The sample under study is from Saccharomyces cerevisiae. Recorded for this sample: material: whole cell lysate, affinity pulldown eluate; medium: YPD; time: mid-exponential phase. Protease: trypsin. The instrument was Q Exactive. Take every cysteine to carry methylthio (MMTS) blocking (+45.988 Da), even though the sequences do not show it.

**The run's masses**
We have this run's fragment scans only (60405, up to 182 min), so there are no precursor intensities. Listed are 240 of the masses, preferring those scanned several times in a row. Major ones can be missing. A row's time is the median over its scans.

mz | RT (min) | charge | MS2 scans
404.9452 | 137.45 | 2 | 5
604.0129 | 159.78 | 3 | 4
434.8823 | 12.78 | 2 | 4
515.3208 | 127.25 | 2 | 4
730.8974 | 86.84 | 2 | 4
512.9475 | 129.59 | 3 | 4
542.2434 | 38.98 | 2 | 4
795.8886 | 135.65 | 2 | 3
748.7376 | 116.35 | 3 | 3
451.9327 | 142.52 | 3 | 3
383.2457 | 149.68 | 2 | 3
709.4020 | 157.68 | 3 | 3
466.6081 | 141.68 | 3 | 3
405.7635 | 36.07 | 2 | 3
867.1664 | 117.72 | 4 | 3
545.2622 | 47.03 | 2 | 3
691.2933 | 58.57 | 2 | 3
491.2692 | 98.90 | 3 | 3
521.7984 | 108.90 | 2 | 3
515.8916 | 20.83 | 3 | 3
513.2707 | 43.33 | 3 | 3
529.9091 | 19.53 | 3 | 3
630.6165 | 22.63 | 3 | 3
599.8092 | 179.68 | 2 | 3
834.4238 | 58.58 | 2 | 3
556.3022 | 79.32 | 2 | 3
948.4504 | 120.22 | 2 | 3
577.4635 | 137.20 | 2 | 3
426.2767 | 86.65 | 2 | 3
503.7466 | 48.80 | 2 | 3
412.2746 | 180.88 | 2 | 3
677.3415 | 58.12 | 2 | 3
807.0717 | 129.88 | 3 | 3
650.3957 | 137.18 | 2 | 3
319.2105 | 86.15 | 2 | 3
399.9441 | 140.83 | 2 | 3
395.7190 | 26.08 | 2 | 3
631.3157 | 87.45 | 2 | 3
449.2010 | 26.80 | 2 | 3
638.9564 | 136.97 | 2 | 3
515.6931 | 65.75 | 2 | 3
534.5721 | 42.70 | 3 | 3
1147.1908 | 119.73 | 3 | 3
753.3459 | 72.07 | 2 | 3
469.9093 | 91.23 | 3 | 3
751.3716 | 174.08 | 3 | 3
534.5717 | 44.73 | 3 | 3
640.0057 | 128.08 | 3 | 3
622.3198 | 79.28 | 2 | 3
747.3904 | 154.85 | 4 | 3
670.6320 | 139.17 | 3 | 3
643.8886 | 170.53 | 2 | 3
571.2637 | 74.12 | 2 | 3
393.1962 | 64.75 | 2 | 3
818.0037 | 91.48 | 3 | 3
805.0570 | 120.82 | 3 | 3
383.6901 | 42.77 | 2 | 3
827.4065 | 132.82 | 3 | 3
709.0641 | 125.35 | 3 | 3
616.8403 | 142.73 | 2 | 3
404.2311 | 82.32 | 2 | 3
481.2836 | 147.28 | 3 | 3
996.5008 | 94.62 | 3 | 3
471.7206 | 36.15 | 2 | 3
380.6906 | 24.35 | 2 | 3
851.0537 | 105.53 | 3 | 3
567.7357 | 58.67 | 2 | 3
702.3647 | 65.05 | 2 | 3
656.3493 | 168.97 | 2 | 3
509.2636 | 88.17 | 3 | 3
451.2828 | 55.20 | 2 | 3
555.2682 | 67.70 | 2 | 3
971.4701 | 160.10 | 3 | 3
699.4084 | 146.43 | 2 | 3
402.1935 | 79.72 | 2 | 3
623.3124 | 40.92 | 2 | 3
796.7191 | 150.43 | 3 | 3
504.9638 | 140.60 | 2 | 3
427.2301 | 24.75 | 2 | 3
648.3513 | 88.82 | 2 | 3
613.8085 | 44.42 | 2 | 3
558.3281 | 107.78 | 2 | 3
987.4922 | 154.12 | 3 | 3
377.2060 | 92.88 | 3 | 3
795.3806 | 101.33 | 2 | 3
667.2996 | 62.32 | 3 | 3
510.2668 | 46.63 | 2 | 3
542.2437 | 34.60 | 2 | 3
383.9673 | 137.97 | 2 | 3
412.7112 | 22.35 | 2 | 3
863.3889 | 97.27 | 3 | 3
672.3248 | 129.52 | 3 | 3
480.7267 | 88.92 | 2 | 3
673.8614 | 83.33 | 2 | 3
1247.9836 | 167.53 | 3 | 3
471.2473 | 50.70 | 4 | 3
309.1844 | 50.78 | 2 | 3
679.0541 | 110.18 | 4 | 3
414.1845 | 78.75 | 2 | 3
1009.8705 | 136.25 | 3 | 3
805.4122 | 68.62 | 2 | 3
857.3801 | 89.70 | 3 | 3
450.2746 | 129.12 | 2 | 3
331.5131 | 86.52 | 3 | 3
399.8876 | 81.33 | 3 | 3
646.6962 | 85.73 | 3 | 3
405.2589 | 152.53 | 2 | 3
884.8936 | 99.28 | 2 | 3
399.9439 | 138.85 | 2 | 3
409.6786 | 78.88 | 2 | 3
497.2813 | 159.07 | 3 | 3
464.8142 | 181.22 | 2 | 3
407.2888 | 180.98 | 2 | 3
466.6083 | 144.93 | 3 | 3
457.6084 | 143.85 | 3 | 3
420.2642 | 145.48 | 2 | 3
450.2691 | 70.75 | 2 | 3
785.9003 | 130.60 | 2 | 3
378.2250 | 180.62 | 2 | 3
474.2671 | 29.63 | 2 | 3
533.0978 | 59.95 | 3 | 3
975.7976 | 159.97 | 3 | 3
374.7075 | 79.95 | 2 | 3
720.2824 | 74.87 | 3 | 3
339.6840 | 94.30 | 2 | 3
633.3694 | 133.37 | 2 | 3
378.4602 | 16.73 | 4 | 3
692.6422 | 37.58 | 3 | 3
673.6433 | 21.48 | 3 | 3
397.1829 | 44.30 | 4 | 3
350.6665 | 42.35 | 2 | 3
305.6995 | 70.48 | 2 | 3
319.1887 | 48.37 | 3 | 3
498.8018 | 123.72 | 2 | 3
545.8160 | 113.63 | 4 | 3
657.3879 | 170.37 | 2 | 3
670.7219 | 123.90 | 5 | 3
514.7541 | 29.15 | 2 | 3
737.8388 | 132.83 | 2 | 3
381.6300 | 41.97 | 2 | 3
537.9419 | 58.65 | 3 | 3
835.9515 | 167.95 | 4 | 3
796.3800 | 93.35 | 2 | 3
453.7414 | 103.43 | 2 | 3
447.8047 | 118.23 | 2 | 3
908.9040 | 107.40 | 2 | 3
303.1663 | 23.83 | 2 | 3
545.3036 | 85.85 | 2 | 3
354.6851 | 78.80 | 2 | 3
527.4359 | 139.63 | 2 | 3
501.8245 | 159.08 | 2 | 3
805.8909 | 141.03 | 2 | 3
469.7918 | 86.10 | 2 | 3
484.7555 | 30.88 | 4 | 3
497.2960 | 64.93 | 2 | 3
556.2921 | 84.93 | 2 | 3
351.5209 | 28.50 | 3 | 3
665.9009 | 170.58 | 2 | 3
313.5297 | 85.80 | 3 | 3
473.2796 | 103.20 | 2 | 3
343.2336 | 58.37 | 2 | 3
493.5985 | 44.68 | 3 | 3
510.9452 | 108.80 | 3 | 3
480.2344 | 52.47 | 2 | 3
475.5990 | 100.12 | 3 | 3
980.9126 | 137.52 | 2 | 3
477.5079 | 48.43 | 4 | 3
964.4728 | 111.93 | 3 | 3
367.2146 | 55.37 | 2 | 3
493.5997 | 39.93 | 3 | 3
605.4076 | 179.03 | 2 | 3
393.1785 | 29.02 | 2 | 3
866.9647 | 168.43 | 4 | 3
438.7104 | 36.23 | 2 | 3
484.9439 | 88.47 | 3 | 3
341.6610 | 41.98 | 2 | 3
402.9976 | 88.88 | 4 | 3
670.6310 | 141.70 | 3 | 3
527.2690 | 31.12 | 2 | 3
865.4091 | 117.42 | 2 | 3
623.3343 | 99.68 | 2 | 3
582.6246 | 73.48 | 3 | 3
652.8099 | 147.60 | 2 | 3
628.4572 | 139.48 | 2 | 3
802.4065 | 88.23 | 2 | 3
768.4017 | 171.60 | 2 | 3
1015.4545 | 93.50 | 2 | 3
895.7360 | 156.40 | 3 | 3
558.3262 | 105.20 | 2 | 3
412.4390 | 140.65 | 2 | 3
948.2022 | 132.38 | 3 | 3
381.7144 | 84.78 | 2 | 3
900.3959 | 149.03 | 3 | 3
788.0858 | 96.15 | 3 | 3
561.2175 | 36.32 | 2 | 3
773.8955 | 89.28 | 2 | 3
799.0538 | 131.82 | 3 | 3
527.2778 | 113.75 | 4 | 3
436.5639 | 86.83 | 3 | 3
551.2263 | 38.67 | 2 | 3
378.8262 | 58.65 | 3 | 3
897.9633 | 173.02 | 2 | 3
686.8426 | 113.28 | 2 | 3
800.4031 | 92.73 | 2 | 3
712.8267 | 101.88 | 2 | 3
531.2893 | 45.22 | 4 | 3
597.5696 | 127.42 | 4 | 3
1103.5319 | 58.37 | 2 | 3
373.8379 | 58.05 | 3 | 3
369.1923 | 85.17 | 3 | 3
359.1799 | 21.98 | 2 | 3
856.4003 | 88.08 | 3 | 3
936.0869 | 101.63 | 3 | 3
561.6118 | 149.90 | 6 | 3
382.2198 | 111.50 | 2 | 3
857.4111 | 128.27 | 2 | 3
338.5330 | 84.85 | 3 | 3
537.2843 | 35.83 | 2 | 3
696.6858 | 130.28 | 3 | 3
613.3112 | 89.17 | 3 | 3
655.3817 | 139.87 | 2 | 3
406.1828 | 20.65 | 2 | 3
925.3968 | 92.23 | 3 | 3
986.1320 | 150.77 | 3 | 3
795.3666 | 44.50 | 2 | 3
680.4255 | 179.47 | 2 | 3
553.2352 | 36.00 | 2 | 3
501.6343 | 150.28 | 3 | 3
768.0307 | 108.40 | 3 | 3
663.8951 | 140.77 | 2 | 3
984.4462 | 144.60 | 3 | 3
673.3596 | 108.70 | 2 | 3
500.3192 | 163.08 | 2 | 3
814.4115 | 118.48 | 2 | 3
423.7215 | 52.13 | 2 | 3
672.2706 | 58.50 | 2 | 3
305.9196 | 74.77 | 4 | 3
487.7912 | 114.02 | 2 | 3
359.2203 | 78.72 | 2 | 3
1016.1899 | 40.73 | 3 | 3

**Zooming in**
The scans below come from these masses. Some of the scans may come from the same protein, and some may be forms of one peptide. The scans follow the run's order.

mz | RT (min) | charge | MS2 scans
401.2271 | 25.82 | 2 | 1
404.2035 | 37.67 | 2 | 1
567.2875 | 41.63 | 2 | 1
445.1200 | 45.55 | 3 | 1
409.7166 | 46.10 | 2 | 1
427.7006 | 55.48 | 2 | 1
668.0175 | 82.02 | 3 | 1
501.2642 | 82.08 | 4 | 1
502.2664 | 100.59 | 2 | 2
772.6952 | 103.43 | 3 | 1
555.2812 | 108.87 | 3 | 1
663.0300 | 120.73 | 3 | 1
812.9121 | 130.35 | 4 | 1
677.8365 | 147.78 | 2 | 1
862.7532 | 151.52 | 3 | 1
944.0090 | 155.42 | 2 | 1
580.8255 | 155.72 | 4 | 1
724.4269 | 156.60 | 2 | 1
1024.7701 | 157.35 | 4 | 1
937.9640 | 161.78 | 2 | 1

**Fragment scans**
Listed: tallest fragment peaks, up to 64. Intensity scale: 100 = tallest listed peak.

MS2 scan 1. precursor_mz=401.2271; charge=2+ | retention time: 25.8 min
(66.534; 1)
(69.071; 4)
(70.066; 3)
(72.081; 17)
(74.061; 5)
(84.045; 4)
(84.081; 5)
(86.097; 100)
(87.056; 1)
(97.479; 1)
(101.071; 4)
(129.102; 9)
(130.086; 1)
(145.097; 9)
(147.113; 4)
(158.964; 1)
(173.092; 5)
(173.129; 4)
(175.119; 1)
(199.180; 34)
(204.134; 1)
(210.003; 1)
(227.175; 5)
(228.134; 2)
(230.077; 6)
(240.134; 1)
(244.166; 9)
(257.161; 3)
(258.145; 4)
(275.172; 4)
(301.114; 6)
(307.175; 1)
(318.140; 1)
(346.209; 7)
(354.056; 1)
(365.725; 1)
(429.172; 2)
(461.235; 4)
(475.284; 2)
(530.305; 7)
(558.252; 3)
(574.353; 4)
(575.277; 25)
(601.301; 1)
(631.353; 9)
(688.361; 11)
What each peak is: 147.113 (y1), 275.172 (y2), 346.209 (y3), 461.235 (y4), 575.277 (y5), 688.361 (y6), 227.175 (b2), 129.102 (y1-H2O), 130.086 (y1-NH3), 257.161 (y2-H2O), 258.145 (y2-NH3), 558.252 (y5-NH3), 199.180 (a2), 228.134 (int(IN)), 230.077 (int(ND)), 301.114 (int(NDA)), 429.172 (int(NDAQ)), 84.045 (imm(Q-NH3)), 84.081 (imm(K-NH3)), 86.097 (imm(L/I)), 87.056 (imm(N)), 101.071 (imm(Q))
Peptide: IINDAQK, near certain
From: Pescadillo homolog (NOP7, P53261)

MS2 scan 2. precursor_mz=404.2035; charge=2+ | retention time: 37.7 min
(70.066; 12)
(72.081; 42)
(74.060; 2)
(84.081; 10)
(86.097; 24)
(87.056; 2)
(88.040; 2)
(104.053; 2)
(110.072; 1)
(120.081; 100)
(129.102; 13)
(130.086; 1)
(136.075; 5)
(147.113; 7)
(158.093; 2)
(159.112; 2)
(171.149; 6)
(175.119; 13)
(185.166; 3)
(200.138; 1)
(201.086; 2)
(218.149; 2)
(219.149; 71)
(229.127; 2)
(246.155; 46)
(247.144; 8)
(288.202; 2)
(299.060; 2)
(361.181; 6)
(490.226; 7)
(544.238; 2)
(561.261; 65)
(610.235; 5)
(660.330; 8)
What each peak is: 175.119 (y1), 246.155 (y2), 361.181 (y3), 490.226 (y4), 561.261 (y5), 660.330 (y6), 247.144 (b2), 158.093 (y1-NH3), 229.127 (y2-NH3), 544.238 (b5-H2O), 219.149 (a2), 201.086 (int(AE)), 72.081 (imm(V)), 88.040 (imm(D)), 120.081 (imm(F))
Peptide: FVAEDAR, near certain
From: Protein EFR3 (EFR3, Q03653)

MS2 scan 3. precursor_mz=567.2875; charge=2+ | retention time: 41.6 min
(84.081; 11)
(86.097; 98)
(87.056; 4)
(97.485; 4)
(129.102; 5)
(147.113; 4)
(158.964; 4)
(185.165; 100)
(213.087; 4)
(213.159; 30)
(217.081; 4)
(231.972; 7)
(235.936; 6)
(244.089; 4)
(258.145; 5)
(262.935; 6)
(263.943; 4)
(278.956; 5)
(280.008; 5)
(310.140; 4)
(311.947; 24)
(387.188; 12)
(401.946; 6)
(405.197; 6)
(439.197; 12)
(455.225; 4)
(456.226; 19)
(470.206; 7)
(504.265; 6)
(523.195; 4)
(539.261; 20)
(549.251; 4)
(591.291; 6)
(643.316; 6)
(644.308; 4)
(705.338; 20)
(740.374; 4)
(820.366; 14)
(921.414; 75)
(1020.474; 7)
What each peak is: 147.113 (y1), 405.197 (y3), 504.265 (y4), 591.291 (y5), 705.338 (y6), 820.366 (y7), 921.414 (y8), 1020.474 (y9), 213.159 (b2), 129.102 (y1-H2O), 258.145 (y2-H2O), 387.188 (y3-H2O), 185.165 (a2), 217.081 (int(TD)), 84.081 (imm(K-NH3)), 86.097 (imm(L/I)), 87.056 (imm(N))
Peptide: LVTDNSVEEK, near certain
From: ISWI chromatin-remodeling complex ATPase ISW1 (ISW1, P38144)

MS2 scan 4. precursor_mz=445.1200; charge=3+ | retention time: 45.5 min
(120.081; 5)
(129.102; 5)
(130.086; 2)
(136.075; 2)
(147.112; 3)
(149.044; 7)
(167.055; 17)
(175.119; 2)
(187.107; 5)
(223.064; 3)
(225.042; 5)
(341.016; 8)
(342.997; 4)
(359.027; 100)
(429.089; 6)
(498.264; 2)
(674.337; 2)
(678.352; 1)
What each peak is: no ion series assigned
Peptide: none found

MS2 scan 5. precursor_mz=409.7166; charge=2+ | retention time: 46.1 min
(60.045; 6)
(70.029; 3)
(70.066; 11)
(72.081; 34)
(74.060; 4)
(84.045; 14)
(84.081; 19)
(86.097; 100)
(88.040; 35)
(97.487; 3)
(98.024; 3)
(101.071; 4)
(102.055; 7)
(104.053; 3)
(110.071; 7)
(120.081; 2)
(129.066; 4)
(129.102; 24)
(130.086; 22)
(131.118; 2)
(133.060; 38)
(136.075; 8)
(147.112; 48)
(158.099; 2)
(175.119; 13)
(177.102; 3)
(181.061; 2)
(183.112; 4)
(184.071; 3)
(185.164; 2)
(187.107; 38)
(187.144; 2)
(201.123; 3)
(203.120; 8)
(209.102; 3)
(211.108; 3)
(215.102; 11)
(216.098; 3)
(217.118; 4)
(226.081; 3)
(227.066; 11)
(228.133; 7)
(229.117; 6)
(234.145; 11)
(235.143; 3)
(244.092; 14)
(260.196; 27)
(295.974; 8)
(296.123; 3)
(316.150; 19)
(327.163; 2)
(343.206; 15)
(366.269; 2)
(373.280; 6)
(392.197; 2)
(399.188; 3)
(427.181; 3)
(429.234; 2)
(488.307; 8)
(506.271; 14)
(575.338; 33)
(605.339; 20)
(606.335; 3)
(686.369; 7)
What each peak is: 147.112 (y1), 260.196 (y2), 373.280 (y3), 488.307 (y4), 575.338 (y5), 244.092 (b2), 129.102 (y1-H2O), 130.086 (y1-NH3), 686.369 (y6-NH3), 226.081 (b2-H2O), 227.066 (b2-NH3), 88.040 (a1), 216.098 (a2), 201.123 (int(DL-CO)), 229.117 (int(DL)), 316.150 (int(SDL)), 429.234 (int(SDLI)), 60.045 (imm(S)), 84.045 (imm(Q-NH3)), 84.081 (imm(K-NH3)), 86.097 (imm(L/I)), 101.071 (imm(Q))
Peptide: DQSDLIK, very likely
From: Alanine--tRNA ligase, mitochondrial (ALA1, P40825)

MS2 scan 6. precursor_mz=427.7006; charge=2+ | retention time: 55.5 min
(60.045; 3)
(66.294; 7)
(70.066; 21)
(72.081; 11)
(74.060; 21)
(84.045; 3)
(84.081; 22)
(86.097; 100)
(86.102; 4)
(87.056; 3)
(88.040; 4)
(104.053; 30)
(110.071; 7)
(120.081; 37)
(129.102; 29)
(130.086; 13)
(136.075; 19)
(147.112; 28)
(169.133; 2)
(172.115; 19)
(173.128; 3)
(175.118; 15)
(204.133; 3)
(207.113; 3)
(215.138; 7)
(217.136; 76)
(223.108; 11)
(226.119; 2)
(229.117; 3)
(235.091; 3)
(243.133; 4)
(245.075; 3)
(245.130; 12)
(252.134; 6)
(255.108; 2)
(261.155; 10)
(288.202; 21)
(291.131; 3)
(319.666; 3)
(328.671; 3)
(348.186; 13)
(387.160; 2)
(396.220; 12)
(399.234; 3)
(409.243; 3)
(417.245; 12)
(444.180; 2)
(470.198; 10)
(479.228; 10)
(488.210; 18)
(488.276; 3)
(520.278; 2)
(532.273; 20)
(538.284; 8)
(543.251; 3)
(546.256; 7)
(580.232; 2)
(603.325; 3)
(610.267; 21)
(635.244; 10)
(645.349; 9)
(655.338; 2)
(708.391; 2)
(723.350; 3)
What each peak is: 147.112 (y1), 261.155 (y2), 348.186 (y3), 479.228 (y4), 610.267 (y5), 723.350 (y6), 245.130 (b2), 129.102 (y1-H2O), 130.086 (y1-NH3), 217.136 (a2), 60.045 (imm(S)), 84.081 (imm(K-NH3)), 86.097 (imm(L/I)), 87.056 (imm(N)), 104.053 (imm(M))
Peptide: MIMMSNK, near certain
From: Pescadillo homolog (NOP7, P53261)

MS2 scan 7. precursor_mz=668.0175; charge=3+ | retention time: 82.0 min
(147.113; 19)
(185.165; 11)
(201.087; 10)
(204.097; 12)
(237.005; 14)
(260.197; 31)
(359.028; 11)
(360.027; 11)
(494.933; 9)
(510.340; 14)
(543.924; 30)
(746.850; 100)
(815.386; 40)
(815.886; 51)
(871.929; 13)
What each peak is: 147.113 (y1), 260.197 (y2), 510.340 (y4), 746.850 (b12++), 815.386 (b13++), 871.929 (b14++), 815.886 (b13++ iso1)
Peptide: RLEENRDSYTLDHIIK, very likely
From: Pescadillo homolog (NOP7, P53261)

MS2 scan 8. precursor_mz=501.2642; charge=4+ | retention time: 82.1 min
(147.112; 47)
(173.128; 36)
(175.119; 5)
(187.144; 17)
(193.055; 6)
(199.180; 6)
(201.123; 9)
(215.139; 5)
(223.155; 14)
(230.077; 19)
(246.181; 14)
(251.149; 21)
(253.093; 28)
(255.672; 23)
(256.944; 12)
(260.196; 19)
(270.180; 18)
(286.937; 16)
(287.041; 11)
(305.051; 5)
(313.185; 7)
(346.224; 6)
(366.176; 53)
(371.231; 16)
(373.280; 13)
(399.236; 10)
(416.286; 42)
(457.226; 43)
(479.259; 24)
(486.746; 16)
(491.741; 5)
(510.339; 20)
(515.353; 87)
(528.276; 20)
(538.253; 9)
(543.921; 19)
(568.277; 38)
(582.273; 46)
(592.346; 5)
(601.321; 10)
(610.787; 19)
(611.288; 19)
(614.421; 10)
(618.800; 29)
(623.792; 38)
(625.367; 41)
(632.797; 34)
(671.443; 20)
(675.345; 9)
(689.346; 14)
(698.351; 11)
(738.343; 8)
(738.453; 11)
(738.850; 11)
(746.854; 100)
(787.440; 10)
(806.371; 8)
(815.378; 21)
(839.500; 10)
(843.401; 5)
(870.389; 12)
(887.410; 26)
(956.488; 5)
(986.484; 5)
Same neutral mass as scan 7, at another charge and at about the same time. The peaks in common include that scan's b12++, b13++, y1, y2 and y4.
What each peak is: 147.112 (y1), 260.196 (y2), 373.280 (y3), 187.144 (y3++), 510.339 (y4), 255.672 (y4++), 625.367 (y5), 313.185 (y5++), 738.453 (y6), 839.500 (y7), 399.236 (b3), 528.276 (b4), 457.226 (b7++), 582.273 (b9++), 632.797 (b10++), 689.346 (b11++), 746.854 (b12++), 815.378 (b13++), 543.921 (b13+++), 491.741 (b8-H2O++), 623.792 (b10-H2O++), 738.343 (b12-NH3++), 806.371 (b13-H2O++), 215.139 (int(TL)), 223.155 (int(HI-CO)), 251.149 (int(HI)), 253.093 (int(DH)), 366.176 (int(LDH)), 479.259 (int(LDHI)), 738.850 (b12-NH3++ iso1)
Peptide: RLEENRDSYTLDHIIK, near certain
From: Pescadillo homolog (NOP7, P53261)

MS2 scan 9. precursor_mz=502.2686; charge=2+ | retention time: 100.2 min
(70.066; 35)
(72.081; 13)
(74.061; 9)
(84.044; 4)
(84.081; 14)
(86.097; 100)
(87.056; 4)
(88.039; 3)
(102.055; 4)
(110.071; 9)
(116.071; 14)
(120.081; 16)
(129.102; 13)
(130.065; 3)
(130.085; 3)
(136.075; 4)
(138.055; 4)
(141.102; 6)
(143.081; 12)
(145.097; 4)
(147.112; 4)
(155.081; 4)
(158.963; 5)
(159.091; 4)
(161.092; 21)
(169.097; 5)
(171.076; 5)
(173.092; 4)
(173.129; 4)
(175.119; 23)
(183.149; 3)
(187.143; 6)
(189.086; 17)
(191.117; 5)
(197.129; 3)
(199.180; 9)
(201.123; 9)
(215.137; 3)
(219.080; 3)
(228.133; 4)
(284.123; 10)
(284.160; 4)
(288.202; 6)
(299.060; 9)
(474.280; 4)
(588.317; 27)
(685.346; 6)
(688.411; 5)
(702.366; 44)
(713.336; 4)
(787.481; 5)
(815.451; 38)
What each peak is: 175.119 (y1), 288.202 (y2), 474.280 (y3), 588.317 (y4), 702.366 (y5), 815.451 (y6), 189.086 (b2), 685.346 (y5-NH3), 171.076 (b2-H2O), 284.160 (b3-H2O), 161.092 (a2), 187.143 (int(TL-CO)), 197.129 (int(TL-H2O)), 215.137 (int(TL)), 228.133 (int(LN)), 74.061 (imm(T)), 86.097 (imm(L/I)), 87.056 (imm(N)), 159.091 (imm(W))
Peptide: STLNNWLR, near certain
From: ISWI chromatin-remodeling complex ATPase ISW1 (ISW1, P38144)

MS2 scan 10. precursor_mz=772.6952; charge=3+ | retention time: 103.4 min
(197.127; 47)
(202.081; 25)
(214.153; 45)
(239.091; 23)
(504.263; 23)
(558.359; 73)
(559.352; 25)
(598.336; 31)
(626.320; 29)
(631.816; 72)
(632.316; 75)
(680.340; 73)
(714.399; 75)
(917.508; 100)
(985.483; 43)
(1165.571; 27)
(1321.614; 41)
What each peak is: no ion series assigned
Peptide: unassigned

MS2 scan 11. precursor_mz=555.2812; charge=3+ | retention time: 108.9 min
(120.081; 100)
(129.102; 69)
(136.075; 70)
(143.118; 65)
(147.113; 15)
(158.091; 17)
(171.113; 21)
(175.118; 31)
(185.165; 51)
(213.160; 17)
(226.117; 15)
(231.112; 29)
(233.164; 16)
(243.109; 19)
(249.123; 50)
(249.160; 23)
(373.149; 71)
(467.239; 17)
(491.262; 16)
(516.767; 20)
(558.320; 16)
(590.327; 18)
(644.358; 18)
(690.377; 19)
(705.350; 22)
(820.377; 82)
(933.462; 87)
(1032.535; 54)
What each peak is: 175.118 (y1), 590.327 (y5), 705.350 (y6), 820.377 (y7), 933.462 (y8), 467.239 (y8++), 1032.535 (y9), 516.767 (y9++), 158.091 (y1-NH3), 373.149 (b3-H2O), 249.123 (a2), 143.118 (int(GI-CO)), 171.113 (int(GI)), 185.165 (int(IV-CO)), 213.160 (int(IV)), 243.109 (int(NAG)), 120.081 (imm(F))
Peptide: EFNAGIVLDDATKDR, very likely
From: ISWI chromatin-remodeling complex ATPase ISW1 (ISW1, P38144)

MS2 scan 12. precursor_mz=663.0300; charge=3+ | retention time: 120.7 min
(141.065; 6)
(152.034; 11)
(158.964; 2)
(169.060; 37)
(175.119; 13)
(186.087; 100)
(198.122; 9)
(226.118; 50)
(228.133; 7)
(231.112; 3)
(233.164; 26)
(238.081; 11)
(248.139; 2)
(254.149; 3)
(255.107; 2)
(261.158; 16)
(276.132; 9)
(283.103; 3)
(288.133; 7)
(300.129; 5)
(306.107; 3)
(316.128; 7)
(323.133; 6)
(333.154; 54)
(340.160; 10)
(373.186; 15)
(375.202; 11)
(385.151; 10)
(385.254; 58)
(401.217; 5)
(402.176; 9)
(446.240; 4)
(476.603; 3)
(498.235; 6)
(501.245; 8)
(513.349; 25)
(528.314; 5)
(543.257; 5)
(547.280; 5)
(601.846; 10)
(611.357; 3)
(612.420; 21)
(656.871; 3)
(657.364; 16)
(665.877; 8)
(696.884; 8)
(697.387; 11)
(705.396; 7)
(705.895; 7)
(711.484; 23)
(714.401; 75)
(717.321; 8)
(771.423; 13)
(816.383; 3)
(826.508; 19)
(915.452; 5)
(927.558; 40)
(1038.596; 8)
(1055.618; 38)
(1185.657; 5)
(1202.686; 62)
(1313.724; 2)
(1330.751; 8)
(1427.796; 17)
What each peak is: 175.119 (y1), 385.254 (y3), 513.349 (y4), 612.420 (y5), 711.484 (y6), 826.508 (y7), 927.558 (y8), 1055.618 (y9), 528.314 (y9++), 1202.686 (y10), 601.846 (y10++), 1330.751 (y11), 665.877 (y11++), 1427.796 (y12), 714.401 (y12++), 771.423 (y13++), 186.087 (b2), 333.154 (b3), 446.240 (b4), 1038.596 (y9-NH3), 1185.657 (y10-NH3), 1313.724 (y11-NH3), 656.871 (y11-H2O++), 705.396 (y12-H2O++), 705.895 (y12-NH3++), 169.060 (b2-NH3), 316.128 (b3-NH3), 543.257 (b5-NH3), 198.122 (int(PQ-CO)), 226.118 (int(PQ)), 228.133 (int(LN)), 233.164 (int(FL-CO)), 248.139 (int(QF-CO)), 261.158 (int(FL)), 276.132 (int(QF)), 340.160 (int(NPQ)), 373.186 (int(PQF)), 375.202 (int(FLN)), 501.245 (int(PQFQ)), 717.321 (int(PQFQTD))
Peptide: GQFLNPQFQTDVVKPLR, near certain
From: Translation initiation factor RLI1 (RLI1, Q03195)

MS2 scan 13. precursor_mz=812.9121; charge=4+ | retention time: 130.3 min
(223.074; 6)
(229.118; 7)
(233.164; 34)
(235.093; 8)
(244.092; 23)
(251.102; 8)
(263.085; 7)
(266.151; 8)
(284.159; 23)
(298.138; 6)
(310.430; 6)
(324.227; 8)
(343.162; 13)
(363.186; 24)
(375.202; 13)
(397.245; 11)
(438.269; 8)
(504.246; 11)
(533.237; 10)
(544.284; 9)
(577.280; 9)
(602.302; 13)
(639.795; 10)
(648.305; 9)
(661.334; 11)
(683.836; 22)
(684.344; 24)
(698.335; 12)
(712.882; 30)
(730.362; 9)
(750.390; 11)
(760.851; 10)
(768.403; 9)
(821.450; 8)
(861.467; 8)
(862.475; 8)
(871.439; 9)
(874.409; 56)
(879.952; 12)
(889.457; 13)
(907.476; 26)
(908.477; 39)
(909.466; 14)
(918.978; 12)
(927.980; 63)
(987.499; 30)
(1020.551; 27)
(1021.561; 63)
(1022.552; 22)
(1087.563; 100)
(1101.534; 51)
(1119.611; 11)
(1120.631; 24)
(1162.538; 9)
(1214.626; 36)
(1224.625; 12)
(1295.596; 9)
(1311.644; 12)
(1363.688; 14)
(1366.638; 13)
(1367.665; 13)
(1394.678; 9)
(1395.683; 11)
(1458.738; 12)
What each peak is: 363.186 (y3), 861.467 (y9), 1087.563 (y11), 544.284 (y11++), 1224.625 (y12), 1311.644 (y13), 1458.738 (y14), 927.980 (y18++), 533.237 (b4), 661.334 (b5), 889.457 (b7), 1295.596 (b10), 648.305 (b10++), 1394.678 (b11), 918.978 (y18-H2O++), 871.439 (b7-H2O), 639.795 (b10-NH3++), 266.151 (int(VPS-H2O)), 284.159 (int(VPS)), 298.138 (int(PEA)), 343.162 (int(ENV)), 397.245 (int(PSVI)), 862.475 (y9 iso1), 1395.683 (b11 iso1)
Peptide: FRNDKLDYENVPSVIFSHPEAGSIGISEK, very likely
From: Glutathione reductase (GLR1, P41921)

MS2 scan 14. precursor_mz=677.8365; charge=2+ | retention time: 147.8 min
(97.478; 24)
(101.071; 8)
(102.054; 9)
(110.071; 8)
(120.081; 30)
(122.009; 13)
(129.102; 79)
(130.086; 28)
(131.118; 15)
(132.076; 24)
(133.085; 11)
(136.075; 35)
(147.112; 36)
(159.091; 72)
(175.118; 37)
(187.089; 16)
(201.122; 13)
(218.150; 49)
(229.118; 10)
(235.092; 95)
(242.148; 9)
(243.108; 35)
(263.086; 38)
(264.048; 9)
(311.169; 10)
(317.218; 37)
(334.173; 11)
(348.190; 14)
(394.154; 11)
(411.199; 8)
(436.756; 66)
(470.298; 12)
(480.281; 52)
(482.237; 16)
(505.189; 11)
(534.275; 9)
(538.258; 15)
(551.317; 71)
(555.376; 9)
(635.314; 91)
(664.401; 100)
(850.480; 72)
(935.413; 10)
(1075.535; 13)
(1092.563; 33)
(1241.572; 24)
What each peak is: 147.112 (y1), 218.150 (y2), 317.218 (y3), 480.281 (y4), 551.317 (y5), 664.401 (y6), 850.480 (y7), 1241.572 (y10), 263.086 (b2), 505.189 (b4), 129.102 (y1-H2O), 130.086 (y1-NH3), 201.122 (y2-NH3), 235.092 (a2), 243.108 (int(NQ)), 264.048 (int(CN)), 334.173 (int(AYV)), 348.190 (int(LAY)), 101.071 (imm(Q)), 136.075 (imm(Y)), 159.091 (imm(W))
Peptide: ICNQWLAYVAK, near certain
From: Pescadillo homolog (NOP7, P53261)

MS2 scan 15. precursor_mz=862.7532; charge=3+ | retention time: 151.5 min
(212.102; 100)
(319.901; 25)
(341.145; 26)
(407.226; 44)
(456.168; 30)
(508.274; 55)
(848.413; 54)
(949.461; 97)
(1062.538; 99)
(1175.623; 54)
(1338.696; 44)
What each peak is: 407.226 (y3), 508.274 (y4), 848.413 (y8), 949.461 (y9), 1062.538 (y10), 1175.623 (y11), 1338.696 (y12), 212.102 (b2), 341.145 (b3), 456.168 (b4)
Peptide: PNEDNILEWHYIITGPADTPYK, very likely
From: Ubiquitin-conjugating enzyme E2 6 (UBC6, P33296)

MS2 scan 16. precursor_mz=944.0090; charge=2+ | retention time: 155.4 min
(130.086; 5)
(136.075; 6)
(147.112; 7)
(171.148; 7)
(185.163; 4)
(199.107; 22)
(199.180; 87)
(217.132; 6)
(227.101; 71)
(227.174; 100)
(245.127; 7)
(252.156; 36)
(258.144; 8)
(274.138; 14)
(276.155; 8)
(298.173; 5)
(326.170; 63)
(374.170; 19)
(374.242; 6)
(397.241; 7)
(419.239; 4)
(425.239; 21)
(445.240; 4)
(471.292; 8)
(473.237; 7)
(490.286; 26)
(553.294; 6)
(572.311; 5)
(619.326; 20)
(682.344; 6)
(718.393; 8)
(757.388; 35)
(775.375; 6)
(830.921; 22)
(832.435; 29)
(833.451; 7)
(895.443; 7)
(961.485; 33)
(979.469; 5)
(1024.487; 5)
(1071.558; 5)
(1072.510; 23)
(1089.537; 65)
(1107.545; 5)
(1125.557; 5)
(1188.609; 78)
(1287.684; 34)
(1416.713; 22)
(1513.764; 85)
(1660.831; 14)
What each peak is: 147.112 (y1), 276.155 (y2), 490.286 (y4), 619.326 (y5), 718.393 (y6), 832.435 (y7), 961.485 (y8), 1089.537 (y9), 1188.609 (y10), 1287.684 (y11), 1416.713 (y12), 1513.764 (y13), 757.388 (y13++), 1660.831 (y14), 830.921 (y14++), 227.174 (b2), 374.242 (b3), 471.292 (b4), 130.086 (y1-NH3), 258.144 (y2-H2O), 1072.510 (y9-NH3), 199.180 (a2), 199.107 (int(PE-CO)), 217.132 (int(FP-CO)), 227.101 (int(PE)), 245.127 (int(FP)), 326.170 (int(PEV)), 374.170 (int(FPE)), 425.239 (int(PEVV)), 473.237 (int(FPEV)), 553.294 (int(PEVVQ))
Peptide: LIFPEVVQENVETLEK, near certain
From: Ubiquitin-conjugating enzyme E2 6 (UBC6, P33296)

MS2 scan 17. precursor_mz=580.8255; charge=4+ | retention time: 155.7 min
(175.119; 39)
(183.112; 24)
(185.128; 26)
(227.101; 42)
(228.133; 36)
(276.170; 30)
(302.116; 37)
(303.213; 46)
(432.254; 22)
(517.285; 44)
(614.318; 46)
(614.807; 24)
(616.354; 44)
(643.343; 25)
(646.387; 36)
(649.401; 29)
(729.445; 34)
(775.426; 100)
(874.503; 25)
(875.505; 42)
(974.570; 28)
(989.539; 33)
What each peak is: 175.119 (y1), 303.213 (y2), 432.254 (y3), 646.387 (y5), 775.426 (y6), 874.503 (y7), 276.170 (b2), 649.401 (b5), 875.505 (b7), 974.570 (b8), 614.318 (y10-H2O++), 614.807 (y10-NH3++), 227.101 (int(PE)), 228.133 (int(VQ))
Peptide: FKLIFPEVVQENVETLEKR picked at isotope +2, very likely
From: Ubiquitin-conjugating enzyme E2 6 (UBC6, P33296)

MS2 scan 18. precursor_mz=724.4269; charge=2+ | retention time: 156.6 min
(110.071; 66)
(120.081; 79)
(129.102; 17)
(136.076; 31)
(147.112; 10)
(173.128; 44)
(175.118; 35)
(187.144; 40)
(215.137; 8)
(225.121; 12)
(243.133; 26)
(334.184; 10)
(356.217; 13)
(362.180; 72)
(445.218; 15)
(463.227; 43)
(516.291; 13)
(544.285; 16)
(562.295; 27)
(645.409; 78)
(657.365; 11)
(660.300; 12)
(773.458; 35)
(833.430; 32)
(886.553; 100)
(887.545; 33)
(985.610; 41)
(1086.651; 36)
What each peak is: 175.118 (y1), 645.409 (y5), 773.458 (y6), 886.553 (y7), 985.610 (y8), 1086.651 (y9), 225.121 (b2), 362.180 (b3), 463.227 (b4), 562.295 (b5), 445.218 (b4-H2O), 544.285 (b5-H2O), 657.365 (b6-H2O), 334.184 (a3), 110.071 (imm(H)), 120.081 (imm(F))
Peptide: (pyro)-QLHTVLQPFLLR, near certain
From: ISWI chromatin-remodeling complex ATPase ISW1 (ISW1, P38144)

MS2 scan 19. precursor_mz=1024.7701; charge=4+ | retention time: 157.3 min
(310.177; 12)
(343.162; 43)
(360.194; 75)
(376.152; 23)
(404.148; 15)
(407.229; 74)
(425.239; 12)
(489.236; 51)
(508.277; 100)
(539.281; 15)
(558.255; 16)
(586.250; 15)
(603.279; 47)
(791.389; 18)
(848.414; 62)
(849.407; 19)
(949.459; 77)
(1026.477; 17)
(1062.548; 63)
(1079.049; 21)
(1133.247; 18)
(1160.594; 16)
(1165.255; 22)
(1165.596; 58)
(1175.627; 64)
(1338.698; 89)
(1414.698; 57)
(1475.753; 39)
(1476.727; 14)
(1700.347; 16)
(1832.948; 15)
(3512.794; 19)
Against scan 15, this peptide measures about 1509.81 Da heavier. Shared peaks include that scan's y3, y4, y8, y9, y10, y11 and y12.
What each peak is: 310.177 (y2), 407.229 (y3), 508.277 (y4), 791.389 (y7), 848.414 (y8), 949.459 (y9), 1062.548 (y10), 1175.627 (y11), 1338.698 (y12), 1475.753 (y13), 1165.255 (y30+++), 360.194 (b3), 489.236 (b4), 603.279 (b5), 425.239 (b4-CH4SO), 539.281 (b5-CH4SO), 586.250 (b5-NH3), 1832.948 (b16-H2O), 343.162 (int(VEN)), 376.152 (int(M(ox)VE)), 1165.596 (y30+++ iso1)
Peptide: LM(ox)VENPPPYILARPNEDNILEWHYIITGPADTPYK, very likely
From: Ubiquitin-conjugating enzyme E2 6 (UBC6, P33296)

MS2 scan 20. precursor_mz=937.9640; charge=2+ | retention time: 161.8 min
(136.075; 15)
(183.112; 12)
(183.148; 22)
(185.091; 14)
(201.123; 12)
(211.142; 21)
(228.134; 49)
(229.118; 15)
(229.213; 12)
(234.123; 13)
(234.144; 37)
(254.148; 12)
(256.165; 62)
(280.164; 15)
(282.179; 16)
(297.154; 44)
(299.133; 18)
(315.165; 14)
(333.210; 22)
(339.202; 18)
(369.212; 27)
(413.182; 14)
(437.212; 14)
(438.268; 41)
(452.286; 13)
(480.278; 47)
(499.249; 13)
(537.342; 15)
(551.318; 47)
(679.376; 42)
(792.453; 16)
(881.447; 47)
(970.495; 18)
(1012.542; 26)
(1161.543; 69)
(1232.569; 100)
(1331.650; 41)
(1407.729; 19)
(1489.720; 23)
What each peak is: 234.144 (y2), 333.210 (y3), 480.278 (y4), 551.318 (y5), 679.376 (y6), 792.453 (y7), 1012.542 (y9), 1161.543 (y10), 1232.569 (y11), 1331.650 (y12), 1489.720 (y14), 228.134 (b2), 315.165 (b3), 297.154 (b3-H2O), 136.075 (imm(Y))
Peptide: LNSASAVACGYLQAFVSK, near certain
From: Mitochondrial outer membrane protein OM14 (OM14, P38325)

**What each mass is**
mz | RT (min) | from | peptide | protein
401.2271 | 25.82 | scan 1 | IINDAQK | NOP7
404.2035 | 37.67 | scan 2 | FVAEDAR | EFR3
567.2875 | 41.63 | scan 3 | LVTDNSVEEK | ISW1
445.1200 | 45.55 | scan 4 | unassigned | -
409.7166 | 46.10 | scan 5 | DQSDLIK | ALA1
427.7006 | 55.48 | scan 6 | MIMMSNK | NOP7
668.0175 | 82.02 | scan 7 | RLEENRDSYTLDHIIK | NOP7
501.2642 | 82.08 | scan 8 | RLEENRDSYTLDHIIK | NOP7
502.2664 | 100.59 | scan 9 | STLNNWLR | ISW1
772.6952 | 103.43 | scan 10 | unassigned | -
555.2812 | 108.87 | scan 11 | EFNAGIVLDDATKDR | ISW1
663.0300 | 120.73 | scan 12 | GQFLNPQFQTDVVKPLR | RLI1
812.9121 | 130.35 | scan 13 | FRNDKLDYENVPSVIFSHPEAGSIGISEK | GLR1
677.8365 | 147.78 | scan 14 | ICNQWLAYVAK | NOP7
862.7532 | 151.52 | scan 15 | PNEDNILEWHYIITGPADTPYK | UBC6
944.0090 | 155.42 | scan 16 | LIFPEVVQENVETLEK | UBC6
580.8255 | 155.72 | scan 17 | FKLIFPEVVQENVETLEKR picked at isotope +2 | UBC6
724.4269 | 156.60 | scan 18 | (pyro)-QLHTVLQPFLLR | ISW1
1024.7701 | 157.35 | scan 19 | LM(ox)VENPPPYILARPNEDNILEWHYIITGPADTPYK | UBC6
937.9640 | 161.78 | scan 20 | LNSASAVACGYLQAFVSK | OM14

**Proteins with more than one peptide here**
- Scans 1, 6, 7, 8 and 14: 4 peptides of Pescadillo homolog (NOP7, P53261). These scans cover residues 104-119, 155-172 and 556-562 of its 605 residues.
- Scans 3, 9, 11 and 18: 4 peptides of ISWI chromatin-remodeling complex ATPase ISW1 (ISW1, P38144). These scans cover residues 255-262, 400-411, 626-635 and 1056-1070 of its 1129 residues.
- Scans 15, 16, 17 and 19: 4 peptides of Ubiquitin-conjugating enzyme E2 6 (UBC6, P33296). These scans cover residues 16-50 and 150-168 of its 250 residues.